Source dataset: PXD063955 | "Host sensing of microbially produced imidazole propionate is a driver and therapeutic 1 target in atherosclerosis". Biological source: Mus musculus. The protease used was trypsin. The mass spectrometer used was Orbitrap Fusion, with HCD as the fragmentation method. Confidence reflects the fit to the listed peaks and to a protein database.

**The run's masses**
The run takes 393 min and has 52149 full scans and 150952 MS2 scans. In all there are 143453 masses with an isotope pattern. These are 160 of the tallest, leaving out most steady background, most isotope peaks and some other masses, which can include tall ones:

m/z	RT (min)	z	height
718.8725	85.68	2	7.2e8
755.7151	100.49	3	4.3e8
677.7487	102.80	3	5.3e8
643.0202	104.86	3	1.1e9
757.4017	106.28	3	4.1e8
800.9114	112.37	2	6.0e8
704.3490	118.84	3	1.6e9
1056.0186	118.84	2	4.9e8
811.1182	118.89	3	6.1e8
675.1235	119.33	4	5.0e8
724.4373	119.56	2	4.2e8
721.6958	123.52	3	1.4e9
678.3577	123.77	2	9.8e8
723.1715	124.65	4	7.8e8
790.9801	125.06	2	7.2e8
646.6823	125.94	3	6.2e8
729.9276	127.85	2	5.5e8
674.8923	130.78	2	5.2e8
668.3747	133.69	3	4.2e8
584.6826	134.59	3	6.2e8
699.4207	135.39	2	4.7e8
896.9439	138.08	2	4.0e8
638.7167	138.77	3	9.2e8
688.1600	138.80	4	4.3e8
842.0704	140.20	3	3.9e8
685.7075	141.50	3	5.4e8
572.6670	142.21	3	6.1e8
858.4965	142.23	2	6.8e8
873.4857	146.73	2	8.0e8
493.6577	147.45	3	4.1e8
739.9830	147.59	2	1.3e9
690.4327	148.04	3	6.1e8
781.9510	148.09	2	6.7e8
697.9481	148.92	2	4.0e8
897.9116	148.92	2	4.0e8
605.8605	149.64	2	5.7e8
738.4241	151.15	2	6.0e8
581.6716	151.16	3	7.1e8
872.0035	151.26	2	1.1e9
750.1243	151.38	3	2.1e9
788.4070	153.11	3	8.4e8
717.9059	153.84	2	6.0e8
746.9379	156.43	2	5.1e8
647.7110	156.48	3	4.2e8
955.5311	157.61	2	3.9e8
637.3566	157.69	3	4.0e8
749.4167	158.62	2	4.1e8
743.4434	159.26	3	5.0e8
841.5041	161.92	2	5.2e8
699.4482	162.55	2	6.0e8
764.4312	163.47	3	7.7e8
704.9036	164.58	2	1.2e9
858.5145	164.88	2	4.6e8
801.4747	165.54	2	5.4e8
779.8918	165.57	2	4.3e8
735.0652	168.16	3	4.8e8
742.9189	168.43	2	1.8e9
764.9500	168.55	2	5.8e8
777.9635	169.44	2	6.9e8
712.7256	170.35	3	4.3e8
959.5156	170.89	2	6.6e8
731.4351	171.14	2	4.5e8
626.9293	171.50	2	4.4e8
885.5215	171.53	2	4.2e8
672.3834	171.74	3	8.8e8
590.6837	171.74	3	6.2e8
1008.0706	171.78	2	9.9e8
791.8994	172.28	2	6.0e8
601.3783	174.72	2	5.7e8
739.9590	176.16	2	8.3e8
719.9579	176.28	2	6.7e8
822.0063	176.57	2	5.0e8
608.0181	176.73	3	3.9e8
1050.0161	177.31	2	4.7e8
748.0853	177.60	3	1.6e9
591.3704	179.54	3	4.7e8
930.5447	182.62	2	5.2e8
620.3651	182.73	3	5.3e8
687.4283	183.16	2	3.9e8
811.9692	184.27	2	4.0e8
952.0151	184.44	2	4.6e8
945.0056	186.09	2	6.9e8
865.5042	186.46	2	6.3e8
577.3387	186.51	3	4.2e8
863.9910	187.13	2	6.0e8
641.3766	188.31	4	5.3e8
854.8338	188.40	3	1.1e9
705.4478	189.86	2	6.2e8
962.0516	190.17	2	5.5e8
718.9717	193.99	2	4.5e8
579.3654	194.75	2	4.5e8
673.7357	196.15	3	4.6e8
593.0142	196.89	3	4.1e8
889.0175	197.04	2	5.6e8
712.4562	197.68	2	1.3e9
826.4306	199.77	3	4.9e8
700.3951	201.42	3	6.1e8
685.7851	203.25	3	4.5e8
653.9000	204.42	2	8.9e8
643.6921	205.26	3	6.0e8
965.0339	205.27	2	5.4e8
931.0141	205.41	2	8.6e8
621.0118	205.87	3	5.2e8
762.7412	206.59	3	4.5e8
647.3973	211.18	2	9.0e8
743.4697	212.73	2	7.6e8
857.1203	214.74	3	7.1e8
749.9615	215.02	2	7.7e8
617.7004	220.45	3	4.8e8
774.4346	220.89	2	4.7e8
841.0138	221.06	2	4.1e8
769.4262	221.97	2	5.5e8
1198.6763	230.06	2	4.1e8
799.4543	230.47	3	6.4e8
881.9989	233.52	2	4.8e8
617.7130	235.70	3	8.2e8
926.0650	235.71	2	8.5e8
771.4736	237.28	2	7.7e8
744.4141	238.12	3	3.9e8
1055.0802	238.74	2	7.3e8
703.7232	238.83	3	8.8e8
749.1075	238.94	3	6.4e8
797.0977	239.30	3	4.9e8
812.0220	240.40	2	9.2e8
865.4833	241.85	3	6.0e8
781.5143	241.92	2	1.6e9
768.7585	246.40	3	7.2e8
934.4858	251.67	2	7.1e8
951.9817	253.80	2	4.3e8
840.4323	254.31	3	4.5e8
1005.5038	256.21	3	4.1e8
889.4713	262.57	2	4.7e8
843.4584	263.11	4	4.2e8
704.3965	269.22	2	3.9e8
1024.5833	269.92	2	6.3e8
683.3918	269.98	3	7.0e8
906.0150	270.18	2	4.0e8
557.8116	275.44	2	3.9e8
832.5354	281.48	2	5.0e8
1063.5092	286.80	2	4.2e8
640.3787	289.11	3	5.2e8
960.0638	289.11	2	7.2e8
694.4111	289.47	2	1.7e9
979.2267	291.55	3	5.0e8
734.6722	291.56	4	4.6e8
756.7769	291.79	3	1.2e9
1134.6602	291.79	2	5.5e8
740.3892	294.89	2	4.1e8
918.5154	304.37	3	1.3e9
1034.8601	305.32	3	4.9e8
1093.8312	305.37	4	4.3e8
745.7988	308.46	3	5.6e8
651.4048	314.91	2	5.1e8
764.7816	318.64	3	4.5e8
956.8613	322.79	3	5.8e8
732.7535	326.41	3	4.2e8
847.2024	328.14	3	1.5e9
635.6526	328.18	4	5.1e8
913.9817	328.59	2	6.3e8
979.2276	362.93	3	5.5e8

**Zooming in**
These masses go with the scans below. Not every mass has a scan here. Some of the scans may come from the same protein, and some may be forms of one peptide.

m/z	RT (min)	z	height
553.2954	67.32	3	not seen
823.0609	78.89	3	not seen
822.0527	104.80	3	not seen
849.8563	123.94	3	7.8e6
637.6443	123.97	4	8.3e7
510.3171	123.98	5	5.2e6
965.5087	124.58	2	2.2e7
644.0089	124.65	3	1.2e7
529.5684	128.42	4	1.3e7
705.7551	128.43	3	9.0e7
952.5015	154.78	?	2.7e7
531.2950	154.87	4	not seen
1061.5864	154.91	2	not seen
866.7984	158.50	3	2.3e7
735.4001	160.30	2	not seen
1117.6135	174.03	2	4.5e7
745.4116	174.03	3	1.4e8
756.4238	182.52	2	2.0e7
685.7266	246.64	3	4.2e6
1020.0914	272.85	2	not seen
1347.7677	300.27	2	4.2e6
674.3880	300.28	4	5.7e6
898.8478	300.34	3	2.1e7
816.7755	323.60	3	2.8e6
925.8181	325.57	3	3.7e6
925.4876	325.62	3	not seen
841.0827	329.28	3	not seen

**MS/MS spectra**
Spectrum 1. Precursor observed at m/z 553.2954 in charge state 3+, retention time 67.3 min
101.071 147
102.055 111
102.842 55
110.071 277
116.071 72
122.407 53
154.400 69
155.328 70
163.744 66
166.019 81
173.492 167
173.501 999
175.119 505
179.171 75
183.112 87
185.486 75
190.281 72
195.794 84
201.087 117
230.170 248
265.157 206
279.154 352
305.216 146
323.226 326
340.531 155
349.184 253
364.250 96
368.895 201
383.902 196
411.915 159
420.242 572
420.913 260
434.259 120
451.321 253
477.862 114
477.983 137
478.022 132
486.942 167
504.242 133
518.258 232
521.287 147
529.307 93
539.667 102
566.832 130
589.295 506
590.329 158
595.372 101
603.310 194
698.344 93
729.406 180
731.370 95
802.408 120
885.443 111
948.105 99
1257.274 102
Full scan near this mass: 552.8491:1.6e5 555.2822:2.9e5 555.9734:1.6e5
Potential peptides: no reliable match

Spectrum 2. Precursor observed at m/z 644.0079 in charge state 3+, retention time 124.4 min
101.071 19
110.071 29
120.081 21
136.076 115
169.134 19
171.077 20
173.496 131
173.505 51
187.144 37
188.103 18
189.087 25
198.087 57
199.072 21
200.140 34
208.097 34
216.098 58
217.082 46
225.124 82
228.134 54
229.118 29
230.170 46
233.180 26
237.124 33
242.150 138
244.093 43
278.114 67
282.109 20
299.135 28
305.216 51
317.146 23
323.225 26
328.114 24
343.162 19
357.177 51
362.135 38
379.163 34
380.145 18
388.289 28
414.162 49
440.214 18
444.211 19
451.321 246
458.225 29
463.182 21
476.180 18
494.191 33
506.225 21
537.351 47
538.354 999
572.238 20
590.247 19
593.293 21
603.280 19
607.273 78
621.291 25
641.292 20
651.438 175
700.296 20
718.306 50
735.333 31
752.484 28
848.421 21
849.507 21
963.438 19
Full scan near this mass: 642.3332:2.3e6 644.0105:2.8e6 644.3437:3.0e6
Potential peptides:
#1 LQDTYNLDTNTISK(tmtpro) (confidence 99%)
From: Prolyl 4-hydroxylase subunit alpha-1 (P4ha1, Q60715)
Peak labels:
101.071 19 Imm-Q
110.071 29 unassigned
120.081 21 unassigned
136.076 115 Imm-Y
169.134 19 unassigned
171.077 20 unassigned
173.496 131 unassigned
173.505 51 unassigned
187.144 37 unassigned
188.103 18 internal TN-CO
189.087 25 internal DT-CO
198.087 57 internal TN-H2O
199.072 21 internal DT-H2O
200.140 34 internal NL-CO
208.097 34 unassigned
216.098 58 internal TN
217.082 46 internal DT
225.124 82 b2-NH3
228.134 54 internal NL
229.118 29 internal LD
230.170 46 unassigned
233.180 26 unassigned
237.124 33 unassigned
242.150 138 b2
244.093 43 internal QD
278.114 67 internal YN
282.109 20 unassigned
299.135 28 internal TNT-H2O
305.216 51 cleaved tag
317.146 23 internal TNT
323.225 26 unassigned
328.114 24 unassigned
343.162 19 internal NLD
357.177 51 b3
362.135 38 internal DTY-H2O
379.163 34 internal TYN
380.145 18 internal DTY
388.289 28 unassigned
414.162 49 unassigned
440.214 18 b4-H2O
444.211 19 internal NLDT
451.321 246 y1
458.225 29 b4
463.182 21 unassigned
476.180 18 unassigned
494.191 33 internal DTYN
506.225 21 internal YNLD
537.351 47 unassigned
538.354 999 y2
572.238 20 unassigned
590.247 19 unassigned
593.293 21 a5
603.280 19 b5-H2O
607.273 78 unassigned
621.291 25 b5
641.292 20 unassigned
651.438 175 y3
700.296 20 unassigned
718.306 50 b6-NH3
735.333 31 b6
752.484 28 y4
848.421 21 b7
849.507 21 y5-NH3
963.438 19 b8

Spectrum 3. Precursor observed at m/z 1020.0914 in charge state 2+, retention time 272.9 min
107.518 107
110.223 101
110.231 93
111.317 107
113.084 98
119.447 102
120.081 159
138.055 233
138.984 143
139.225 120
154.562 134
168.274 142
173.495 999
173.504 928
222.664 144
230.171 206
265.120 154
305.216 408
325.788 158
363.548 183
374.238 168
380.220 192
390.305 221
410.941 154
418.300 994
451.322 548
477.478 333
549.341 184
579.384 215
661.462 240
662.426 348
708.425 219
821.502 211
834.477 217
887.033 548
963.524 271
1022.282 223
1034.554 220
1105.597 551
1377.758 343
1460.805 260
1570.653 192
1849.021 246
Potential peptides:
#1 (tmtpro)-IMLGDEAALLEQK(tmtpro) (confidence 99%)
From: Nuclear pore complex protein Nup85 (Nup85, Q8R480)
Peak labels:
107.518 107 unassigned
110.223 101 unassigned
110.231 93 unassigned
111.317 107 unassigned
113.084 98 unassigned
119.447 102 unassigned
120.081 159 unassigned
138.055 233 unassigned
138.984 143 unassigned
139.225 120 unassigned
154.562 134 unassigned
168.274 142 unassigned
173.495 999 unassigned
173.504 928 unassigned
222.664 144 unassigned
230.171 206 unassigned
265.120 154 unassigned
305.216 408 cleaved tag
325.788 158 unassigned
363.548 183 unassigned
374.238 168 unassigned
380.220 192 unassigned
390.305 221 a1
410.941 154 unassigned
418.300 994 b1
451.322 548 y1
477.478 333 unassigned
549.341 184 b2
579.384 215 y2
661.462 240 unassigned
662.426 348 b3
708.425 219 y3
821.502 211 y4
834.477 217 b5
887.033 548 unassigned
963.524 271 b6
1022.282 223 unassigned
1034.554 220 b7
1105.597 551 b8
1377.758 343 y10
1460.805 260 b11
1570.653 192 unassigned
1849.021 246 unassigned

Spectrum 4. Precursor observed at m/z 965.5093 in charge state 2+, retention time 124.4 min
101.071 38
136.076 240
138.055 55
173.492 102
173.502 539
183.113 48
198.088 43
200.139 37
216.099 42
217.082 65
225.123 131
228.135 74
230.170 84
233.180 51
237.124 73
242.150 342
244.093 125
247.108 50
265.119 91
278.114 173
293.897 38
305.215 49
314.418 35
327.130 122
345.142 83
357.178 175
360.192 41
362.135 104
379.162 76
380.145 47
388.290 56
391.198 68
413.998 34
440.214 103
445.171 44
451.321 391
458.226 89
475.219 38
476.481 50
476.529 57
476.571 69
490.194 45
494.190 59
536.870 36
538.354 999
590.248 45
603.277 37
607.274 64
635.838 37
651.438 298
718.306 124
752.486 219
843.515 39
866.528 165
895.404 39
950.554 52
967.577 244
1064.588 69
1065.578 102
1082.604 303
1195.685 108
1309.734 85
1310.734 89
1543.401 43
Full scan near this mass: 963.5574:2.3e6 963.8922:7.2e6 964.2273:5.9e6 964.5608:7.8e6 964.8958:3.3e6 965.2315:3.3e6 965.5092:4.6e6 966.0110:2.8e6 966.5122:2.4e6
The same neutral mass as scan 2, in a different charge state and at about the same time. The peaks in common include that scan's b2, b3, b4, y1, y2, y3 and y4.
Potential peptides:
#1 LQDTYNLDTNTISK(tmtpro) (confidence 99%)
From: Prolyl 4-hydroxylase subunit alpha-1 (P4ha1, Q60715)
Peak labels:
101.071 38 Imm-Q
136.076 240 Imm-Y
138.055 55 unassigned
173.492 102 unassigned
173.502 539 unassigned
183.113 48 unassigned
198.088 43 internal TN-H2O
200.139 37 internal NL-CO
216.099 42 internal TN
217.082 65 internal DT
225.123 131 b2-NH3
228.135 74 internal NL
230.170 84 unassigned
233.180 51 unassigned
237.124 73 internal TY-CO
242.150 342 b2
244.093 125 internal QD
247.108 50 internal TY-H2O
265.119 91 internal TY
278.114 173 internal YN
293.897 38 unassigned
305.215 49 cleaved tag
314.418 35 unassigned
327.130 122 internal QDT-H2O
345.142 83 internal QDT
357.178 175 b3
360.192 41 unassigned
362.135 104 internal DTY-H2O
379.162 76 internal TYN
380.145 47 internal DTY
388.290 56 unassigned
391.198 68 internal YNL
413.998 34 unassigned
440.214 103 b4-H2O
445.171 44 unassigned
451.321 391 y1
458.226 89 b4
475.219 38 unassigned
476.481 50 unassigned
476.529 57 unassigned
476.571 69 unassigned
490.194 45 unassigned
494.190 59 internal DTYN
536.870 36 unassigned
538.354 999 y2
590.248 45 unassigned
603.277 37 b5-H2O
607.274 64 unassigned
635.838 37 unassigned
651.438 298 y3
718.306 124 b6-NH3
752.486 219 y4
843.515 39 unassigned
866.528 165 y5
895.404 39 unassigned
950.554 52 y6-NH3
967.577 244 y6
1064.588 69 y7-H2O
1065.578 102 y7-NH3
1082.604 303 y7
1195.685 108 y8
1309.734 85 y9
1310.734 89 y9 iso1
1543.401 43 unassigned

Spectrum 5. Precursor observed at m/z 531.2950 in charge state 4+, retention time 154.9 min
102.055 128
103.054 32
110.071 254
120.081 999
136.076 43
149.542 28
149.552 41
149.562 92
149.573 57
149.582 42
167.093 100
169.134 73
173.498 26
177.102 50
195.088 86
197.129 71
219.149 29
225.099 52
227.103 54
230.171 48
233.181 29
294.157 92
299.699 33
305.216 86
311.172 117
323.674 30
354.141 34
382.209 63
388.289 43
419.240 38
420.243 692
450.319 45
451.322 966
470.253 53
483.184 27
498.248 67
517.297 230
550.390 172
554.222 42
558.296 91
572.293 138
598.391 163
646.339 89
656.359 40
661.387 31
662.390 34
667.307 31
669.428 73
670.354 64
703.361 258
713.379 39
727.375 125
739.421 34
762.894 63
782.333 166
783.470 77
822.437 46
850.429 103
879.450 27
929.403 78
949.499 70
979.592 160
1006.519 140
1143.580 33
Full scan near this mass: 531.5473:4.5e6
Potential peptides:
#1 (tmtpro)-DPEGFVGHPVNAFK(tmtpro) (confidence 99%)
From: Prolyl 4-hydroxylase subunit alpha-1 (P4ha1, Q60715)
Peak labels:
102.055 128 Imm-E
103.054 32 unassigned
110.071 254 Imm-H
120.081 999 Imm-F
136.076 43 unassigned
149.542 28 unassigned
149.552 41 unassigned
149.562 92 unassigned
149.573 57 unassigned
149.582 42 unassigned
167.093 100 internal GH-CO
169.134 73 internal PV-CO
173.498 26 unassigned
177.102 50 unassigned
195.088 86 internal GH
197.129 71 internal PV
219.149 29 unassigned
225.099 52 unassigned
227.103 54 internal PE
230.171 48 unassigned
233.181 29 unassigned
294.157 92 internal VGH
299.699 33 y2++
305.216 86 cleaved tag
311.172 117 internal PVN
323.674 30 unassigned
354.141 34 unassigned
382.209 63 internal PVNA
388.289 43 unassigned
419.240 38 unassigned
420.243 692 b1
450.319 45 unassigned
451.322 966 y1
470.253 53 unassigned
483.184 27 unassigned
498.248 67 unassigned
517.297 230 b2
550.390 172 unassigned
554.222 42 unassigned
558.296 91 unassigned
572.293 138 b8++
598.391 163 y2
646.339 89 b3
656.359 40 unassigned
661.387 31 unassigned
662.390 34 unassigned
667.307 31 unassigned
669.428 73 y3
670.354 64 b10++
703.361 258 b4
713.379 39 unassigned
727.375 125 b11++
739.421 34 unassigned
762.894 63 b12++
782.333 166 unassigned
783.470 77 y4
822.437 46 a5
850.429 103 b5
879.450 27 unassigned
929.403 78 unassigned
949.499 70 b6
979.592 160 y6
1006.519 140 b7
1143.580 33 b8

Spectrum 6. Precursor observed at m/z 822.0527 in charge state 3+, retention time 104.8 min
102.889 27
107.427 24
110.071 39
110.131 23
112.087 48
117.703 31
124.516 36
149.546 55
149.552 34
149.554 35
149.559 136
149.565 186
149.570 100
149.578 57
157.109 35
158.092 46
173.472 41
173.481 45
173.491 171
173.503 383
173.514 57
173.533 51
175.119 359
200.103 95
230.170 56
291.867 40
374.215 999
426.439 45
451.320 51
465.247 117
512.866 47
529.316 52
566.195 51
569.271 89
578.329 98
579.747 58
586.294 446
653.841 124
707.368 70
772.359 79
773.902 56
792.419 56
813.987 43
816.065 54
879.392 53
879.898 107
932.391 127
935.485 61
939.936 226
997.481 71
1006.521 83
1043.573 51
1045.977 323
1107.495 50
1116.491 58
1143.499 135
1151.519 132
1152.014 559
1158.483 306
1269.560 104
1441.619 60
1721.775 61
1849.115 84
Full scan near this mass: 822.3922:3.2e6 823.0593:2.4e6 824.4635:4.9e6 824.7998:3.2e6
Potential peptides:
#1 (tmtpro)-C(cam)LEDLASGRPEC(cam)GEPDAQR (confidence 99%)
From: Nuclear pore complex protein Nup85 (Nup85, Q8R480)
Peak labels:
102.889 27 unassigned
107.427 24 unassigned
110.071 39 unassigned
110.131 23 unassigned
112.087 48 Imm-R-NH3
117.703 31 unassigned
124.516 36 unassigned
149.546 55 unassigned
149.552 34 unassigned
149.554 35 unassigned
149.559 136 unassigned
149.565 186 unassigned
149.570 100 unassigned
149.578 57 unassigned
157.109 35 y1-H2O
158.092 46 y1-NH3
173.472 41 unassigned
173.481 45 unassigned
173.491 171 unassigned
173.503 383 unassigned
173.514 57 unassigned
173.533 51 unassigned
175.119 359 y1
200.103 95 internal AQ
230.170 56 unassigned
291.867 40 unassigned
374.215 999 y3
426.439 45 unassigned
451.320 51 unassigned
465.247 117 b1
512.866 47 unassigned
529.316 52 unassigned
566.195 51 unassigned
569.271 89 y5-NH3
578.329 98 b2
579.747 58 y10++
586.294 446 y5
653.841 124 b9++
707.368 70 b3
772.359 79 y7
773.902 56 unassigned
792.419 56 unassigned
813.987 43 unassigned
816.065 54 unassigned
879.392 53 y16++
879.898 107 y16++ iso1
932.391 127 y8
935.485 61 b5
939.936 226 b14++
997.481 71 unassigned
1006.521 83 b6
1043.573 51 unassigned
1045.977 323 b16++
1107.495 50 unassigned
1116.491 58 unassigned
1143.499 135 unassigned
1151.519 132 unassigned
1152.014 559 unassigned
1158.483 306 y10
1269.560 104 unassigned
1441.619 60 y13-NH3
1721.775 61 unassigned
1849.115 84 unassigned

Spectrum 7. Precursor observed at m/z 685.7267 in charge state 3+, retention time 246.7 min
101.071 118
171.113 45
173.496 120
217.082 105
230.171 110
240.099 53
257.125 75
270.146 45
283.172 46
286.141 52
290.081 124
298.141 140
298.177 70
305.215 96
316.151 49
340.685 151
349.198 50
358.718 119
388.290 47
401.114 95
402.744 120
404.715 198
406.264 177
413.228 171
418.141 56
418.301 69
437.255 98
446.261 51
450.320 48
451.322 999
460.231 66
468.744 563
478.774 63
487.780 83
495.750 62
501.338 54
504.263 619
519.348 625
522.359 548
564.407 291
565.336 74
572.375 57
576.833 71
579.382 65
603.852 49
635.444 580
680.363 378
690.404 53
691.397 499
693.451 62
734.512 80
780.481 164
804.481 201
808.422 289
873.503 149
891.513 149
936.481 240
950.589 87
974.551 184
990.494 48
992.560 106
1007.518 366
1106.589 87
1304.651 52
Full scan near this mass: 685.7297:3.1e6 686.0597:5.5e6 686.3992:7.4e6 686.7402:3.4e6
Against scan 3, the neutral mass is about 15.99 Da heavier. The peaks in common include scan 3's b1, y1 and y2. Shifted by that mass: scan 3's b2 to 565.336.
Potential peptides:
#1 (tmtpro)-IM(ox)LGDEAALLEQK(tmtpro) (confidence 90%)
From: Nuclear pore complex protein Nup85 (Nup85, Q8R480)
Peak labels:
101.071 118 Imm-Q
171.113 45 unassigned
173.496 120 unassigned
217.082 105 unassigned
230.171 110 unassigned
240.099 53 unassigned
257.125 75 unassigned
270.146 45 unassigned
283.172 46 unassigned
286.141 52 internal LGD
290.081 124 unassigned
298.141 140 unassigned
298.177 70 unassigned
305.215 96 cleaved tag
316.151 49 unassigned
340.685 151 unassigned
349.198 50 unassigned
358.718 119 unassigned
388.290 47 unassigned
401.114 95 unassigned
402.744 120 y4-NH3++
404.715 198 unassigned
406.264 177 unassigned
413.228 171 unassigned
418.141 56 unassigned
418.301 69 b1
437.255 98 unassigned
446.261 51 unassigned
450.320 48 unassigned
451.322 999 y1
460.231 66 unassigned
468.744 563 unassigned
478.774 63 unassigned
487.780 83 unassigned
495.750 62 unassigned
501.338 54 b2-CH4SO
504.263 619 unassigned
519.348 625 unassigned
522.359 548 unassigned
564.407 291 unassigned
565.336 74 b2
572.375 57 unassigned
576.833 71 unassigned
579.382 65 y2
603.852 49 unassigned
635.444 580 unassigned
680.363 378 y10-H2O++
690.404 53 y3-H2O
691.397 499 y3-NH3
693.451 62 unassigned
734.512 80 unassigned
780.481 164 unassigned
804.481 201 y4-NH3
808.422 289 unassigned
873.503 149 unassigned
891.513 149 unassigned
936.481 240 unassigned
950.589 87 unassigned
974.551 184 unassigned
990.494 48 unassigned
992.560 106 unassigned
1007.518 366 unassigned
1106.589 87 unassigned
1304.651 52 unassigned

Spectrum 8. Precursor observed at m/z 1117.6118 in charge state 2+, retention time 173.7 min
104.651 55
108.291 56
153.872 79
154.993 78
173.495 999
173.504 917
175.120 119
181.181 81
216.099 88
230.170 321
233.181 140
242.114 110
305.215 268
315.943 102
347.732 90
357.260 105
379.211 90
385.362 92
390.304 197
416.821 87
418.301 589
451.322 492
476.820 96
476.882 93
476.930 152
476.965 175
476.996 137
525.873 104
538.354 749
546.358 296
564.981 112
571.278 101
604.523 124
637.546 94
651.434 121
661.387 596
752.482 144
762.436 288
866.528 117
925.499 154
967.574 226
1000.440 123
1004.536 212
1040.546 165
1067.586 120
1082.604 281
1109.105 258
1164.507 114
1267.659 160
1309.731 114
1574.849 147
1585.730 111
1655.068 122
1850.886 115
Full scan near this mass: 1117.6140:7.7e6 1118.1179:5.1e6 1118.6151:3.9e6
Relative to scan 4, this peptide measures about 304.20 Da heavier. Shared peaks include that scan's y1, y2, y3, y4, y5, y6, y7 and y9. Moved by the same mass: that scan's b2 to 546.358, b3 to 661.387, b4 to 762.436.
Potential peptides:
#1 (tmtpro)-LQDTYNLDTNTISK(tmtpro) (confidence 99%)
From: Prolyl 4-hydroxylase subunit alpha-1 (P4ha1, Q60715)
Peak labels:
104.651 55 unassigned
108.291 56 unassigned
153.872 79 unassigned
154.993 78 unassigned
173.495 999 unassigned
173.504 917 unassigned
175.120 119 unassigned
181.181 81 unassigned
216.099 88 internal TN
230.170 321 unassigned
233.181 140 unassigned
242.114 110 unassigned
305.215 268 cleaved tag
315.943 102 unassigned
347.732 90 unassigned
357.260 105 unassigned
379.211 90 unassigned
385.362 92 unassigned
390.304 197 a1
416.821 87 unassigned
418.301 589 b1
451.322 492 y1
476.820 96 unassigned
476.882 93 unassigned
476.930 152 unassigned
476.965 175 unassigned
476.996 137 unassigned
525.873 104 unassigned
538.354 749 y2
546.358 296 b2
564.981 112 unassigned
571.278 101 unassigned
604.523 124 unassigned
637.546 94 unassigned
651.434 121 y3
661.387 596 b3
752.482 144 y4
762.436 288 b4
866.528 117 y5
925.499 154 b5
967.574 226 y6
1000.440 123 unassigned
1004.536 212 unassigned
1040.546 165 unassigned
1067.586 120 unassigned
1082.604 281 y7
1109.105 258 precursor-NH3++
1164.507 114 unassigned
1267.659 160 b8
1309.731 114 y9
1574.849 147 unassigned
1585.730 111 unassigned
1655.068 122 unassigned
1850.886 115 unassigned

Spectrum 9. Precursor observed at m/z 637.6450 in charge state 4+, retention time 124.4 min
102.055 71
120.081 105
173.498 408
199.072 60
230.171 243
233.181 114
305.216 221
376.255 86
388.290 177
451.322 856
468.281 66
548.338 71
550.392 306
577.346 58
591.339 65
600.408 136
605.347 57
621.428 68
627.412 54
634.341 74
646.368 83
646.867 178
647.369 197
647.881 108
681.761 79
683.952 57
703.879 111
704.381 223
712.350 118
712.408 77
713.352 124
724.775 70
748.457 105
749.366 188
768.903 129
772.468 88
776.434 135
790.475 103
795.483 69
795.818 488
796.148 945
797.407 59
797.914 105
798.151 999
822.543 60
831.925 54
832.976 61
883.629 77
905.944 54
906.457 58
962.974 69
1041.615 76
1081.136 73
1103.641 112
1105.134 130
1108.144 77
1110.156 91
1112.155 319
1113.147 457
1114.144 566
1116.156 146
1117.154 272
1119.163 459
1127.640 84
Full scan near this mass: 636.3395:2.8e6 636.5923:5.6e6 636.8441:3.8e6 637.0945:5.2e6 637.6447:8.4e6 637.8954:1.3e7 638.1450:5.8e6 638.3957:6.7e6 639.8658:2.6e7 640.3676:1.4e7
Potential peptides:
#1 (tmtpro)-AEEDK(tmtpro)LEQIK(tmtpro)K(tmtpro) (confidence 99%)
From: Prolyl 4-hydroxylase subunit alpha-1 (P4ha1, Q60715)
Peak labels:
102.055 71 Imm-E
120.081 105 unassigned
173.498 408 unassigned
199.072 60 unassigned
230.171 243 unassigned
233.181 114 unassigned
305.216 221 cleaved tag
376.255 86 b1
388.290 177 unassigned
451.322 856 y1
468.281 66 unassigned
548.338 71 unassigned
550.392 306 unassigned
577.346 58 unassigned
591.339 65 b5++
600.408 136 y7+++
605.347 57 unassigned
621.428 68 unassigned
627.412 54 y5++
634.341 74 b3
646.368 83 unassigned
646.867 178 unassigned
647.369 197 unassigned
647.881 108 b6++
681.761 79 y9+++
683.952 57 y6++
703.879 111 unassigned
704.381 223 unassigned
712.350 118 unassigned
712.408 77 b7++
713.352 124 unassigned
724.775 70 y10+++
748.457 105 unassigned
749.366 188 b4
768.903 129 unassigned
772.468 88 unassigned
776.434 135 b8++
790.475 103 unassigned
795.483 69 unassigned
795.818 488 unassigned
796.148 945 unassigned
797.407 59 unassigned
797.914 105 unassigned
798.151 999 unassigned
822.543 60 unassigned
831.925 54 unassigned
832.976 61 b9++
883.629 77 y2
905.944 54 unassigned
906.457 58 unassigned
962.974 69 unassigned
1041.615 76 unassigned
1081.136 73 unassigned
1103.641 112 unassigned
1105.134 130 unassigned
1108.144 77 unassigned
1110.156 91 unassigned
1112.155 319 unassigned
1113.147 457 unassigned
1114.144 566 unassigned
1116.156 146 unassigned
1117.154 272 unassigned
1119.163 459 unassigned
1127.640 84 unassigned

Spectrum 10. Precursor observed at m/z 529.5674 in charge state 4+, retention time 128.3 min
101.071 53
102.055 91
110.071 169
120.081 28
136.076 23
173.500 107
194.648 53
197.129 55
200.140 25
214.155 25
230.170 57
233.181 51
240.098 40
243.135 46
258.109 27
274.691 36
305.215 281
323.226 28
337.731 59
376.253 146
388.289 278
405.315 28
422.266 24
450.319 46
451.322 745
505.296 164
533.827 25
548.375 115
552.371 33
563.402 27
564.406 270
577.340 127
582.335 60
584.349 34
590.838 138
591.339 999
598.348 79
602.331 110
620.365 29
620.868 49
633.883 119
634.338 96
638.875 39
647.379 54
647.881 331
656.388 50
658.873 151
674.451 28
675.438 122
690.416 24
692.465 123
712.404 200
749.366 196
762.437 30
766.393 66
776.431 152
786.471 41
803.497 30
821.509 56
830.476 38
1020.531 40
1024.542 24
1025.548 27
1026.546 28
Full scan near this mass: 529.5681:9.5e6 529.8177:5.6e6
Compared with scan 9, this peptide measures about 432.31 Da lighter. Shared peaks include that scan's b1, b3, b4, b5++, b6++, b7++, b8++ and y1.
Potential peptides:
#1 (tmtpro)-AEEDK(tmtpro)LEQIK(tmtpro) (confidence 99%)
From: Prolyl 4-hydroxylase subunit alpha-1 (P4ha1, Q60715)
Peak labels:
101.071 53 Imm-Q
102.055 91 Imm-E
110.071 169 unassigned
120.081 28 unassigned
136.076 23 unassigned
173.500 107 unassigned
194.648 53 unassigned
197.129 55 unassigned
200.140 25 unassigned
214.155 25 unassigned
230.170 57 unassigned
233.181 51 unassigned
240.098 40 internal EQ-H2O
243.135 46 internal LE
258.109 27 internal EQ
274.691 36 unassigned
305.215 281 cleaved tag
323.226 28 unassigned
337.731 59 unassigned
376.253 146 b1
388.289 278 unassigned
405.315 28 unassigned
422.266 24 unassigned
450.319 46 unassigned
451.322 745 y1
505.296 164 b2
533.827 25 unassigned
548.375 115 unassigned
552.371 33 unassigned
563.402 27 unassigned
564.406 270 y2
577.340 127 unassigned
582.335 60 b5-H2O++
584.349 34 unassigned
590.838 138 unassigned
591.339 999 b5++
598.348 79 unassigned
602.331 110 unassigned
620.365 29 unassigned
620.868 49 unassigned
633.883 119 unassigned
634.338 96 b3
638.875 39 b6-H2O++
647.379 54 unassigned
647.881 331 b6++
656.388 50 unassigned
658.873 151 unassigned
674.451 28 y3-H2O
675.438 122 y3-NH3
690.416 24 unassigned
692.465 123 y3
712.404 200 b7++
749.366 196 b4
762.437 30 unassigned
766.393 66 unassigned
776.431 152 b8++
786.471 41 unassigned
803.497 30 y4-H2O
821.509 56 y4
830.476 38 unassigned
1020.531 40 unassigned
1024.542 24 unassigned
1025.548 27 unassigned
1026.546 28 unassigned

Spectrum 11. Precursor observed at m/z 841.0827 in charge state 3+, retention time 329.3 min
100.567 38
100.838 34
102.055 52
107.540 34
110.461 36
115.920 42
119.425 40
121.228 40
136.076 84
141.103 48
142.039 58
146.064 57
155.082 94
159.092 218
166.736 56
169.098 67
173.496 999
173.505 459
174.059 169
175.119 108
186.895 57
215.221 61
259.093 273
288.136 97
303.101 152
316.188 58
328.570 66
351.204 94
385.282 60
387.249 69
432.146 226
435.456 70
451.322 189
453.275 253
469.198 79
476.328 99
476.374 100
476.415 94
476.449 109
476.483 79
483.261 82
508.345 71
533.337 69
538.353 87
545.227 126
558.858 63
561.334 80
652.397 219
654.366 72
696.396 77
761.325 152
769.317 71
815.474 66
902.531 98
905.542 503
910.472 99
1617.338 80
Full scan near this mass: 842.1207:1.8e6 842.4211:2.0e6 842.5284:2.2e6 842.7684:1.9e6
Potential peptides:
#1 (ac)-MEELDC(cam)EPAVTWIPGVNSK(tmtpro) (confidence 90%)
From: Nuclear pore complex protein Nup85 (Nup85, Q8R480)
Peak labels:
100.567 38 unassigned
100.838 34 unassigned
102.055 52 Imm-E
107.540 34 unassigned
110.461 36 unassigned
115.920 42 unassigned
119.425 40 unassigned
121.228 40 unassigned
136.076 84 unassigned
141.103 48 unassigned
142.039 58 unassigned
146.064 57 a1
155.082 94 unassigned
159.092 218 Imm-W
166.736 56 unassigned
169.098 67 unassigned
173.496 999 unassigned
173.505 459 unassigned
174.059 169 b1
175.119 108 unassigned
186.895 57 unassigned
215.221 61 unassigned
259.093 273 unassigned
288.136 97 unassigned
303.101 152 b2
316.188 58 unassigned
328.570 66 unassigned
351.204 94 unassigned
385.282 60 unassigned
387.249 69 unassigned
432.146 226 b3
435.456 70 unassigned
451.322 189 y1
453.275 253 y6++
469.198 79 unassigned
476.328 99 unassigned
476.374 100 unassigned
476.415 94 unassigned
476.449 109 unassigned
476.483 79 unassigned
483.261 82 unassigned
508.345 71 unassigned
533.337 69 unassigned
538.353 87 y2
545.227 126 b4
558.858 63 unassigned
561.334 80 unassigned
652.397 219 y3
654.366 72 unassigned
696.396 77 unassigned
761.325 152 unassigned
769.317 71 unassigned
815.474 66 unassigned
902.531 98 unassigned
905.542 503 y6
910.472 99 unassigned
1617.338 80 unassigned

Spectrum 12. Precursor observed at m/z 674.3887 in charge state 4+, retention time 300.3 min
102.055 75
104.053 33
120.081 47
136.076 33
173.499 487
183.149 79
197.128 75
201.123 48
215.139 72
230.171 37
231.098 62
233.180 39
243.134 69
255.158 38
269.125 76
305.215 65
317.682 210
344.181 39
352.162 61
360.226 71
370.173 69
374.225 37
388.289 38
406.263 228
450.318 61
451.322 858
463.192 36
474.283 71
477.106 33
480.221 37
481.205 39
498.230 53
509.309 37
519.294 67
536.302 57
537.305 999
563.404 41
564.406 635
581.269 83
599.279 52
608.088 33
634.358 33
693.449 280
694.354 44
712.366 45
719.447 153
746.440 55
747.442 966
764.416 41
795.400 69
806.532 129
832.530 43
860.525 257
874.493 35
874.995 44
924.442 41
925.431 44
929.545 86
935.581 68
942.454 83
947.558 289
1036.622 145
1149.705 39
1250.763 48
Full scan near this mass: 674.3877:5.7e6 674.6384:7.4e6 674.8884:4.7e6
Potential peptides:
#1 (tmtpro)-TMPILSPGNTQTLTELELK(tmtpro) (confidence 99%)
From: Nuclear pore complex protein Nup85 (Nup85, Q8R480)
Peak labels:
102.055 75 Imm-E
104.053 33 Imm-M
120.081 47 unassigned
136.076 33 unassigned
173.499 487 unassigned
183.149 79 unassigned
197.128 75 internal TL-H2O
201.123 48 internal LS
215.139 72 internal TL
230.171 37 unassigned
231.098 62 internal TE
233.180 39 unassigned
243.134 69 internal EL
255.158 38 unassigned
269.125 76 internal PGN
305.215 65 cleaved tag
317.682 210 unassigned
344.181 39 internal LTE
352.162 61 unassigned
360.226 71 unassigned
370.173 69 internal PGNT
374.225 37 unassigned
388.289 38 unassigned
406.263 228 b1
450.318 61 unassigned
451.322 858 y1
463.192 36 unassigned
474.283 71 unassigned
477.106 33 unassigned
480.221 37 unassigned
481.205 39 unassigned
498.230 53 internal PGNTQ
509.309 37 a2
519.294 67 b2-H2O
536.302 57 unassigned
537.305 999 b2
563.404 41 unassigned
564.406 635 y2
581.269 83 unassigned
599.279 52 internal PGNTQT
608.088 33 unassigned
634.358 33 b3
693.449 280 y3
694.354 44 unassigned
712.366 45 unassigned
719.447 153 a4
746.440 55 unassigned
747.442 966 b4
764.416 41 unassigned
795.400 69 unassigned
806.532 129 y4
832.530 43 a5
860.525 257 b5
874.493 35 y13++
874.995 44 y13++ iso1
924.442 41 unassigned
925.431 44 unassigned
929.545 86 b6-H2O
935.581 68 y5
942.454 83 unassigned
947.558 289 b6
1036.622 145 y6
1149.705 39 y7
1250.763 48 y8

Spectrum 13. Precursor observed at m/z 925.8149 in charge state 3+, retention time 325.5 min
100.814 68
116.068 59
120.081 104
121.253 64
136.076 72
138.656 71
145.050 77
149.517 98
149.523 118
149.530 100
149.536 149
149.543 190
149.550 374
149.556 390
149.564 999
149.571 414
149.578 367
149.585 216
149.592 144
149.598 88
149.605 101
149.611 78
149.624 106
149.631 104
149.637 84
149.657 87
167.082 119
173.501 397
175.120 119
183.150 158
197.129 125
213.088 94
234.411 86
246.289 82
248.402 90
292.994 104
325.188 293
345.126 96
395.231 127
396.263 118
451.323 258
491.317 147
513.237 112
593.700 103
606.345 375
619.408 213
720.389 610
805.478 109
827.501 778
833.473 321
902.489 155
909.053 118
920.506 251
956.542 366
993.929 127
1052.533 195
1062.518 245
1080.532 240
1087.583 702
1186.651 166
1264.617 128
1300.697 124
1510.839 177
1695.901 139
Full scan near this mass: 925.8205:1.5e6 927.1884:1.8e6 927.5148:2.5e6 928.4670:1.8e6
Potential peptides:
#1 (tmtpro)-SVDNLSC(cam)PSPLNVMEPVTELIR with an M+1 precursor (confidence 95%)
From: Protein ITPRID2 (Itprid2, Q922B9)
Peak labels:
100.814 68 unassigned
116.068 59 unassigned
120.081 104 unassigned
121.253 64 unassigned
136.076 72 unassigned
138.656 71 unassigned
145.050 77 unassigned
149.517 98 unassigned
149.523 118 unassigned
149.530 100 unassigned
149.536 149 unassigned
149.543 190 unassigned
149.550 374 unassigned
149.556 390 unassigned
149.564 999 unassigned
149.571 414 unassigned
149.578 367 unassigned
149.585 216 unassigned
149.592 144 unassigned
149.598 88 unassigned
149.605 101 unassigned
149.611 78 unassigned
149.624 106 unassigned
149.631 104 unassigned
149.637 84 unassigned
149.657 87 unassigned
167.082 119 unassigned
173.501 397 unassigned
175.120 119 y1
183.150 158 unassigned
197.129 125 unassigned
213.088 94 unassigned
234.411 86 unassigned
246.289 82 unassigned
248.402 90 unassigned
292.994 104 unassigned
325.188 293 internal PLN
345.126 96 internal SC(cam)P
395.231 127 internal PSPL
396.263 118 unassigned
451.323 258 unassigned
491.317 147 b2
513.237 112 unassigned
593.700 103 unassigned
606.345 375 b3
619.408 213 unassigned
720.389 610 b4
805.478 109 a5
827.501 778 y7
833.473 321 b5
902.489 155 b6-H2O
909.053 118 unassigned
920.506 251 b6
956.542 366 y8
993.929 127 unassigned
1052.533 195 unassigned
1062.518 245 b7-H2O
1080.532 240 b7
1087.583 702 y9
1186.651 166 y10
1264.617 128 b9
1300.697 124 y11
1510.839 177 y13
1695.901 139 unassigned

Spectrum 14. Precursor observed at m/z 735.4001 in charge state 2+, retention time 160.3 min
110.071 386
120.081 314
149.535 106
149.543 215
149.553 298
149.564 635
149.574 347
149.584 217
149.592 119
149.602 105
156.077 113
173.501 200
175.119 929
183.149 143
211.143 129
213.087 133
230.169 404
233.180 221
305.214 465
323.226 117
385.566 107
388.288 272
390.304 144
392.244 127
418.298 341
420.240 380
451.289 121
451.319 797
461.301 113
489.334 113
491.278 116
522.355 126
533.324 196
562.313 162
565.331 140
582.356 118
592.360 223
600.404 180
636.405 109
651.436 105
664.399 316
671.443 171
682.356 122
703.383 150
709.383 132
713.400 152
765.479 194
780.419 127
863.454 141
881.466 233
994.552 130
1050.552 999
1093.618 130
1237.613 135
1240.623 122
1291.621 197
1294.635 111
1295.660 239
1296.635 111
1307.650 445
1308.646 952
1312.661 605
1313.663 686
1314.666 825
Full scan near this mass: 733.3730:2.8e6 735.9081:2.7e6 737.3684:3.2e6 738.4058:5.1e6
Potential peptides:
#1 (tmtpro)-DAAFATLVSDR (confidence 99%)
From: Nuclear pore complex protein Nup85 (Nup85, Q8R480)
Peak labels:
110.071 386 unassigned
120.081 314 Imm-F
149.535 106 unassigned
149.543 215 unassigned
149.553 298 unassigned
149.564 635 unassigned
149.574 347 unassigned
149.584 217 unassigned
149.592 119 unassigned
149.602 105 unassigned
156.077 113 unassigned
173.501 200 unassigned
175.119 929 y1
183.149 143 unassigned
211.143 129 unassigned
213.087 133 unassigned
230.169 404 unassigned
233.180 221 unassigned
305.214 465 cleaved tag
323.226 117 unassigned
385.566 107 unassigned
388.288 272 unassigned
390.304 144 unassigned
392.244 127 a1
418.298 341 unassigned
420.240 380 b1
451.289 121 unassigned
451.319 797 unassigned
461.301 113 unassigned
489.334 113 unassigned
491.278 116 b2
522.355 126 unassigned
533.324 196 unassigned
562.313 162 b3
565.331 140 unassigned
582.356 118 unassigned
592.360 223 unassigned
600.404 180 unassigned
636.405 109 unassigned
651.436 105 unassigned
664.399 316 unassigned
671.443 171 unassigned
682.356 122 unassigned
703.383 150 unassigned
709.383 132 b4
713.400 152 unassigned
765.479 194 unassigned
780.419 127 b5
863.454 141 b6-H2O
881.466 233 b6
994.552 130 b7
1050.552 999 y10
1093.618 130 b8
1237.613 135 unassigned
1240.623 122 unassigned
1291.621 197 unassigned
1294.635 111 unassigned
1295.660 239 unassigned
1296.635 111 unassigned
1307.650 445 unassigned
1308.646 952 unassigned
1312.661 605 unassigned
1313.663 686 unassigned
1314.666 825 unassigned

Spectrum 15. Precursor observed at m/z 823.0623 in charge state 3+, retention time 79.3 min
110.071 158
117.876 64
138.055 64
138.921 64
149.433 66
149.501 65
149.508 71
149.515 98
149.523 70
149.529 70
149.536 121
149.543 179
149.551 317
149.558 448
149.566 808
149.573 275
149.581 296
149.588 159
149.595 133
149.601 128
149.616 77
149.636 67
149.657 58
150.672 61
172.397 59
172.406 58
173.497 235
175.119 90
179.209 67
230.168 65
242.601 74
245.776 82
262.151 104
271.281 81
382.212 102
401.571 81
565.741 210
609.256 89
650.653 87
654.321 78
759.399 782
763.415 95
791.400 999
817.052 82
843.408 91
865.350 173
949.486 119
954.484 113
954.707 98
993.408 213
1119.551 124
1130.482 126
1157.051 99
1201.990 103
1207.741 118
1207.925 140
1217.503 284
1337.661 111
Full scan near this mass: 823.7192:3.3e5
Potential peptides:
#1 (tmtpro)-LSEEADSTISHQEESEESR (confidence 85%)
#2 none of these (confidence 15%)
From: Protein ITPRID2 (Itprid2, Q922B9)
Peak labels:
110.071 158 Imm-H
117.876 64 unassigned
138.055 64 unassigned
138.921 64 unassigned
149.433 66 unassigned
149.501 65 unassigned
149.508 71 unassigned
149.515 98 unassigned
149.523 70 unassigned
149.529 70 unassigned
149.536 121 unassigned
149.543 179 unassigned
149.551 317 unassigned
149.558 448 unassigned
149.566 808 unassigned
149.573 275 unassigned
149.581 296 unassigned
149.588 159 unassigned
149.595 133 unassigned
149.601 128 unassigned
149.616 77 unassigned
149.636 67 unassigned
149.657 58 unassigned
150.672 61 unassigned
172.397 59 unassigned
172.406 58 unassigned
173.497 235 unassigned
175.119 90 y1
179.209 67 unassigned
230.168 65 unassigned
242.601 74 unassigned
245.776 82 unassigned
262.151 104 y2
271.281 81 unassigned
382.212 102 unassigned
401.571 81 unassigned
565.741 210 y9++
609.256 89 y10++
650.653 87 unassigned
654.321 78 unassigned
759.399 782 unassigned
763.415 95 b4
791.400 999 unassigned
817.052 82 precursor-H2O+++
843.408 91 unassigned
865.350 173 y7
949.486 119 b6
954.484 113 unassigned
954.707 98 unassigned
993.408 213 y8
1119.551 124 b8-H2O
1130.482 126 y9
1157.051 99 unassigned
1201.990 103 unassigned
1207.741 118 unassigned
1207.925 140 unassigned
1217.503 284 y10
1337.661 111 b10

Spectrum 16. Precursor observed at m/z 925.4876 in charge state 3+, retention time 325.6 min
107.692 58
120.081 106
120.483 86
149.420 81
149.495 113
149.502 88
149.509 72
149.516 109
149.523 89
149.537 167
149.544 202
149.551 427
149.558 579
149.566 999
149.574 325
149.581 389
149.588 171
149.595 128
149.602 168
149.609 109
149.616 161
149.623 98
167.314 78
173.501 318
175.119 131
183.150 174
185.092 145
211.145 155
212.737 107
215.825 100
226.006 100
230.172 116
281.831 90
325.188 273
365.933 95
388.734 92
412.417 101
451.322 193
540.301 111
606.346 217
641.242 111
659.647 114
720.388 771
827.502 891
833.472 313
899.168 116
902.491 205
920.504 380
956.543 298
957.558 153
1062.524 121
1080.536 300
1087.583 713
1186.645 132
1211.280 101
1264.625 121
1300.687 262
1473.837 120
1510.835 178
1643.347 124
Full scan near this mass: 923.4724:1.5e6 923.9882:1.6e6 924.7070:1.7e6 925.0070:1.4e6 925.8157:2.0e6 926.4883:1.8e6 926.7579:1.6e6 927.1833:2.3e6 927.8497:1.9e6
Potential peptides:
#1 (tmtpro)-SVDNLSC(cam)PSPLNVMEPVTELIR (confidence 99%)
From: Protein ITPRID2 (Itprid2, Q922B9)
Peak labels:
107.692 58 unassigned
120.081 106 unassigned
120.483 86 unassigned
149.420 81 unassigned
149.495 113 unassigned
149.502 88 unassigned
149.509 72 unassigned
149.516 109 unassigned
149.523 89 unassigned
149.537 167 unassigned
149.544 202 unassigned
149.551 427 unassigned
149.558 579 unassigned
149.566 999 unassigned
149.574 325 unassigned
149.581 389 unassigned
149.588 171 unassigned
149.595 128 unassigned
149.602 168 unassigned
149.609 109 unassigned
149.616 161 unassigned
149.623 98 unassigned
167.314 78 unassigned
173.501 318 unassigned
175.119 131 y1
183.150 174 unassigned
185.092 145 unassigned
211.145 155 unassigned
212.737 107 unassigned
215.825 100 unassigned
226.006 100 unassigned
230.172 116 unassigned
281.831 90 unassigned
325.188 273 internal PLN
365.933 95 unassigned
388.734 92 unassigned
412.417 101 unassigned
451.322 193 unassigned
540.301 111 internal PVTEL
606.346 217 b3
641.242 111 unassigned
659.647 114 unassigned
720.388 771 b4
827.502 891 y7
833.472 313 b5
899.168 116 unassigned
902.491 205 b6-H2O
920.504 380 b6
956.543 298 y8
957.558 153 unassigned
1062.524 121 b7-H2O
1080.536 300 b7
1087.583 713 y9
1186.645 132 y10
1211.280 101 unassigned
1264.625 121 b9
1300.687 262 y11
1473.837 120 unassigned
1510.835 178 y13
1643.347 124 unassigned

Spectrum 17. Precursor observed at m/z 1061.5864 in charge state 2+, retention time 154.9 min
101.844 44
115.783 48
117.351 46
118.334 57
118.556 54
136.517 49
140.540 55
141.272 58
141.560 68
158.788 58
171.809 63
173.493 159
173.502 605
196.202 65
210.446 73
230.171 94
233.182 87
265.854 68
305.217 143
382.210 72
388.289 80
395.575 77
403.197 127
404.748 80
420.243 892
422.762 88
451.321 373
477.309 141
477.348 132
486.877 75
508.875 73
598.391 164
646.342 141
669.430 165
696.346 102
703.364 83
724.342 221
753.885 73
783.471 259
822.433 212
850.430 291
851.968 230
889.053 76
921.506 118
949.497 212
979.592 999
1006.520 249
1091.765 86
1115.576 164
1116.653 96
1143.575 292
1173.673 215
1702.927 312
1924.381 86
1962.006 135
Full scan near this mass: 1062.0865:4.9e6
Same neutral mass as scan 5, in a different charge state and at about the same time. The peaks in common include that scan's b6, b7, b8, y1, y2, y3, y4 and y6.
Potential peptides:
#1 (tmtpro)-DPEGFVGHPVNAFK(tmtpro) (confidence 99%)
From: Prolyl 4-hydroxylase subunit alpha-1 (P4ha1, Q60715)
Peak labels:
101.844 44 unassigned
115.783 48 unassigned
117.351 46 unassigned
118.334 57 unassigned
118.556 54 unassigned
136.517 49 unassigned
140.540 55 unassigned
141.272 58 unassigned
141.560 68 unassigned
158.788 58 unassigned
171.809 63 unassigned
173.493 159 unassigned
173.502 605 unassigned
196.202 65 unassigned
210.446 73 unassigned
230.171 94 unassigned
233.182 87 unassigned
265.854 68 unassigned
305.217 143 cleaved tag
382.210 72 internal PVNA
388.289 80 unassigned
395.575 77 unassigned
403.197 127 unassigned
404.748 80 unassigned
420.243 892 b1
422.762 88 unassigned
451.321 373 y1
477.309 141 unassigned
477.348 132 unassigned
486.877 75 unassigned
508.875 73 unassigned
598.391 164 y2
646.342 141 b3
669.430 165 y3
696.346 102 unassigned
703.364 83 b4
724.342 221 unassigned
753.885 73 b12-H2O++
783.471 259 y4
822.433 212 a5
850.430 291 b5
851.968 230 y13++
889.053 76 unassigned
921.506 118 a6
949.497 212 b6
979.592 999 y6
1006.520 249 b7
1091.765 86 unassigned
1115.576 164 unassigned
1116.653 96 y7
1143.575 292 b8
1173.673 215 y8
1702.927 312 y13
1924.381 86 unassigned
1962.006 135 unassigned

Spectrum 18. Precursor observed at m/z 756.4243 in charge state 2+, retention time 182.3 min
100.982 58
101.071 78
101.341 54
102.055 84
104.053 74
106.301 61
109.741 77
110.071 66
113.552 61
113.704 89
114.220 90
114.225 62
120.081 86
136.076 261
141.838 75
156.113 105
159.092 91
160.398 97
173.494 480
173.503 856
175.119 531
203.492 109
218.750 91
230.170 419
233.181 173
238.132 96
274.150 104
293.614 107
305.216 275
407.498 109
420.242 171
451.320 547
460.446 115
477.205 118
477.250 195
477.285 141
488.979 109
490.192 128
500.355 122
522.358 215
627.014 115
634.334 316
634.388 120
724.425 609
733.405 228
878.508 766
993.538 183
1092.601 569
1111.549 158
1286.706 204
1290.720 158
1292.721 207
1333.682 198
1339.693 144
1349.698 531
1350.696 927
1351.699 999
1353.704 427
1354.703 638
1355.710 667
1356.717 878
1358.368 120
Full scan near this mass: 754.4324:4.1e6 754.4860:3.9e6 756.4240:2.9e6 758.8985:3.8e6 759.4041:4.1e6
Potential peptides:
#1 (tmtpro)-DVDVYSQILR (confidence 99%)
From: Nuclear pore complex protein Nup85 (Nup85, Q8R480)
Peak labels:
100.982 58 unassigned
101.071 78 Imm-Q
101.341 54 unassigned
102.055 84 unassigned
104.053 74 unassigned
106.301 61 unassigned
109.741 77 unassigned
110.071 66 unassigned
113.552 61 unassigned
113.704 89 unassigned
114.220 90 unassigned
114.225 62 unassigned
120.081 86 unassigned
136.076 261 Imm-Y
141.838 75 unassigned
156.113 105 unassigned
159.092 91 unassigned
160.398 97 unassigned
173.494 480 unassigned
173.503 856 unassigned
175.119 531 y1
203.492 109 unassigned
218.750 91 unassigned
230.170 419 unassigned
233.181 173 unassigned
238.132 96 unassigned
274.150 104 unassigned
293.614 107 unassigned
305.216 275 cleaved tag
407.498 109 unassigned
420.242 171 b1
451.320 547 unassigned
460.446 115 unassigned
477.205 118 unassigned
477.250 195 unassigned
477.285 141 unassigned
488.979 109 unassigned
490.192 128 unassigned
500.355 122 unassigned
522.358 215 unassigned
627.014 115 unassigned
634.334 316 b3
634.388 120 unassigned
724.425 609 unassigned
733.405 228 b4
878.508 766 y7
993.538 183 y8
1092.601 569 y9
1111.549 158 b7
1286.706 204 unassigned
1290.720 158 unassigned
1292.721 207 unassigned
1333.682 198 unassigned
1339.693 144 unassigned
1349.698 531 unassigned
1350.696 927 unassigned
1351.699 999 unassigned
1353.704 427 unassigned
1354.703 638 unassigned
1355.710 667 unassigned
1356.717 878 unassigned
1358.368 120 unassigned

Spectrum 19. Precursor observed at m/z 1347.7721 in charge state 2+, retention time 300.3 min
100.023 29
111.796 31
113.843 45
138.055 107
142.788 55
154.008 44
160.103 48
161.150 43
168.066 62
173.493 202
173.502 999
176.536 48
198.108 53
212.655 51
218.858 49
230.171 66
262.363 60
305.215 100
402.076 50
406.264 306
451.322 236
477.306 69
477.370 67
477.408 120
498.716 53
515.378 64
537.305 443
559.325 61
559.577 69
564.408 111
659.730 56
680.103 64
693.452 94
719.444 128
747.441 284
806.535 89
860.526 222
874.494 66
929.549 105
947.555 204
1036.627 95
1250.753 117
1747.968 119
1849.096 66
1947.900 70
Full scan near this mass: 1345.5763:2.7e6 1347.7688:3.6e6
Same neutral mass as scan 12, in a different charge state and at about the same time. The peaks in common include that scan's b6, y1, y2, y3, y4, y6, y8 and y13++.
Potential peptides:
#1 (tmtpro)-TMPILSPGNTQTLTELELK(tmtpro) (confidence 99%)
From: Nuclear pore complex protein Nup85 (Nup85, Q8R480)
Peak labels:
100.023 29 unassigned
111.796 31 unassigned
113.843 45 unassigned
138.055 107 unassigned
142.788 55 unassigned
154.008 44 unassigned
160.103 48 unassigned
161.150 43 unassigned
168.066 62 unassigned
173.493 202 unassigned
173.502 999 unassigned
176.536 48 unassigned
198.108 53 unassigned
212.655 51 unassigned
218.858 49 unassigned
230.171 66 unassigned
262.363 60 unassigned
305.215 100 cleaved tag
402.076 50 unassigned
406.264 306 b1
451.322 236 y1
477.306 69 unassigned
477.370 67 unassigned
477.408 120 unassigned
498.716 53 unassigned
515.378 64 unassigned
537.305 443 b2
559.325 61 unassigned
559.577 69 unassigned
564.408 111 y2
659.730 56 unassigned
680.103 64 unassigned
693.452 94 y3
719.444 128 a4
747.441 284 b4
806.535 89 y4
860.526 222 b5
874.494 66 y13++
929.549 105 b6-H2O
947.555 204 b6
1036.627 95 y6
1250.753 117 y8
1747.968 119 y13
1849.096 66 unassigned
1947.900 70 unassigned

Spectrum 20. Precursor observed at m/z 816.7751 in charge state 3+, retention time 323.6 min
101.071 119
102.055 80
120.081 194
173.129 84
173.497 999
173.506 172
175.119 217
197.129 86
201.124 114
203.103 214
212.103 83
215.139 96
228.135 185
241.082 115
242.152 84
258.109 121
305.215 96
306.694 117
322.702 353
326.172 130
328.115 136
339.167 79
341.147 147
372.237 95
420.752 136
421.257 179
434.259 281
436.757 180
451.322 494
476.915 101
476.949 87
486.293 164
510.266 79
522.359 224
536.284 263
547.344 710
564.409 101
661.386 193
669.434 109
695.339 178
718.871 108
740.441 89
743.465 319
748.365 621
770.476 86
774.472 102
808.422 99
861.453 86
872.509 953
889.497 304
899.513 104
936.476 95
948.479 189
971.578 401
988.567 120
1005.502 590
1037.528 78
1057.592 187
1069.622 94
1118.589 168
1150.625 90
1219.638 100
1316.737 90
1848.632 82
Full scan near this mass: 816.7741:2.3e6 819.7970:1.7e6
Potential peptides:
#1 (tmtpro)-DGMSLQTLTQGLETFAK(tmtpro) (confidence 90%)
From: Magnesium-dependent phosphatase 1 (Mdp1, Q9D967)
Peak labels:
101.071 119 Imm-Q
102.055 80 Imm-E
120.081 194 Imm-F
173.129 84 unassigned
173.497 999 unassigned
173.506 172 unassigned
175.119 217 unassigned
197.129 86 unassigned
201.124 114 unassigned
203.103 214 unassigned
212.103 83 unassigned
215.139 96 unassigned
228.135 185 unassigned
241.082 115 unassigned
242.152 84 unassigned
258.109 121 unassigned
305.215 96 cleaved tag
306.694 117 unassigned
322.702 353 unassigned
326.172 130 unassigned
328.115 136 unassigned
339.167 79 unassigned
341.147 147 unassigned
372.237 95 unassigned
420.752 136 unassigned
421.257 179 unassigned
434.259 281 unassigned
436.757 180 unassigned
451.322 494 y1
476.915 101 unassigned
476.949 87 unassigned
486.293 164 unassigned
510.266 79 unassigned
522.359 224 y2
536.284 263 unassigned
547.344 710 unassigned
564.409 101 unassigned
661.386 193 unassigned
669.434 109 y3
695.339 178 b4
718.871 108 unassigned
740.441 89 unassigned
743.465 319 unassigned
748.365 621 unassigned
770.476 86 y4
774.472 102 unassigned
808.422 99 b5
861.453 86 unassigned
872.509 953 unassigned
889.497 304 unassigned
899.513 104 y5
936.476 95 b6
948.479 189 unassigned
971.578 401 unassigned
988.567 120 unassigned
1005.502 590 unassigned
1037.528 78 b7
1057.592 187 unassigned
1069.622 94 y7
1118.589 168 unassigned
1150.625 90 b8
1219.638 100 unassigned
1316.737 90 unassigned
1848.632 82 unassigned
Probably mixed in: (tmtpro)-ELPVEVQETLGSIPDDFVR, charge 3, m/z 816.44; its peaks: y1 175.119, y3 421.257, y4 536.284, b2 547.344, b4 743.465, y6 748.365, y7 861.453, b5 872.509, y8 948.479, b6 971.578, y9 1005.502, y10 1118.589, y11 1219.638

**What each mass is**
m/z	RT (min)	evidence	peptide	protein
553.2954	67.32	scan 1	not assigned	-
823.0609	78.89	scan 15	(tmtpro)-LSEEADSTISHQEESEESR	Itprid2
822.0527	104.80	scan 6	(tmtpro)-C(cam)LEDLASGRPEC(cam)GEPDAQR	Nup85
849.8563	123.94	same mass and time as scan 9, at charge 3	(tmtpro)-AEEDK(tmtpro)LEQIK(tmtpro)K(tmtpro)	P4ha1
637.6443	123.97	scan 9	(tmtpro)-AEEDK(tmtpro)LEQIK(tmtpro)K(tmtpro)	P4ha1
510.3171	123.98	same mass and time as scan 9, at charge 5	(tmtpro)-AEEDK(tmtpro)LEQIK(tmtpro)K(tmtpro)	P4ha1
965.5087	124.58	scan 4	LQDTYNLDTNTISK(tmtpro)	P4ha1
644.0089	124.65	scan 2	LQDTYNLDTNTISK(tmtpro)	P4ha1
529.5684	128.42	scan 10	(tmtpro)-AEEDK(tmtpro)LEQIK(tmtpro)	P4ha1
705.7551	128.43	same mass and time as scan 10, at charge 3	(tmtpro)-AEEDK(tmtpro)LEQIK(tmtpro)	P4ha1
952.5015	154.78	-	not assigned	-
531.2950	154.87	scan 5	(tmtpro)-DPEGFVGHPVNAFK(tmtpro)	P4ha1
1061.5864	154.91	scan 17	(tmtpro)-DPEGFVGHPVNAFK(tmtpro)	P4ha1
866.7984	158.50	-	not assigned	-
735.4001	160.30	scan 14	(tmtpro)-DAAFATLVSDR	Nup85
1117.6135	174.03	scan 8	(tmtpro)-LQDTYNLDTNTISK(tmtpro)	P4ha1
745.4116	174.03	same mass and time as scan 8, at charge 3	(tmtpro)-LQDTYNLDTNTISK(tmtpro)	P4ha1
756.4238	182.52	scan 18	(tmtpro)-DVDVYSQILR	Nup85
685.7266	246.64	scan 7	(tmtpro)-IM(ox)LGDEAALLEQK(tmtpro)	Nup85
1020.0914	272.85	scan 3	(tmtpro)-IMLGDEAALLEQK(tmtpro)	Nup85
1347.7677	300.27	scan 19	(tmtpro)-TMPILSPGNTQTLTELELK(tmtpro)	Nup85
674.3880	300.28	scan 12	(tmtpro)-TMPILSPGNTQTLTELELK(tmtpro)	Nup85
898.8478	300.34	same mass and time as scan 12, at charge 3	(tmtpro)-TMPILSPGNTQTLTELELK(tmtpro)	Nup85
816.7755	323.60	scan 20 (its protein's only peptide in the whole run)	(tmtpro)-DGMSLQTLTQGLETFAK(tmtpro)	Mdp1 (rests on one peptide)
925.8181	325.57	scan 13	(tmtpro)-SVDNLSC(cam)PSPLNVMEPVTELIR with an M+1 precursor	Itprid2
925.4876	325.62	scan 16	(tmtpro)-SVDNLSC(cam)PSPLNVMEPVTELIR	Itprid2
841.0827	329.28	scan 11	(ac)-MEELDC(cam)EPAVTWIPGVNSK(tmtpro)	Nup85

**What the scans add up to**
- Scans 2, 4, 5, 8, 9, 10 and 17: 4 peptides of Prolyl 4-hydroxylase subunit alpha-1 (P4ha1, Q60715). These scans cover residues 48-58, 73-86 and 137-150 of its 534 residues.
- Scans 3, 6, 7, 11, 12, 14, 18 and 19: 6 peptides of Nuclear pore complex protein Nup85 (Nup85, Q8R480). These scans cover residues 1-19, 60-69, 239-257, 286-298, 495-505 and 603-621 of its 656 residues.
- Scans 13, 15 and 16: 2 peptides of Protein ITPRID2 (Itprid2, Q922B9). These scans cover residues 378-396 and 1051-1072 of its 1252 residues.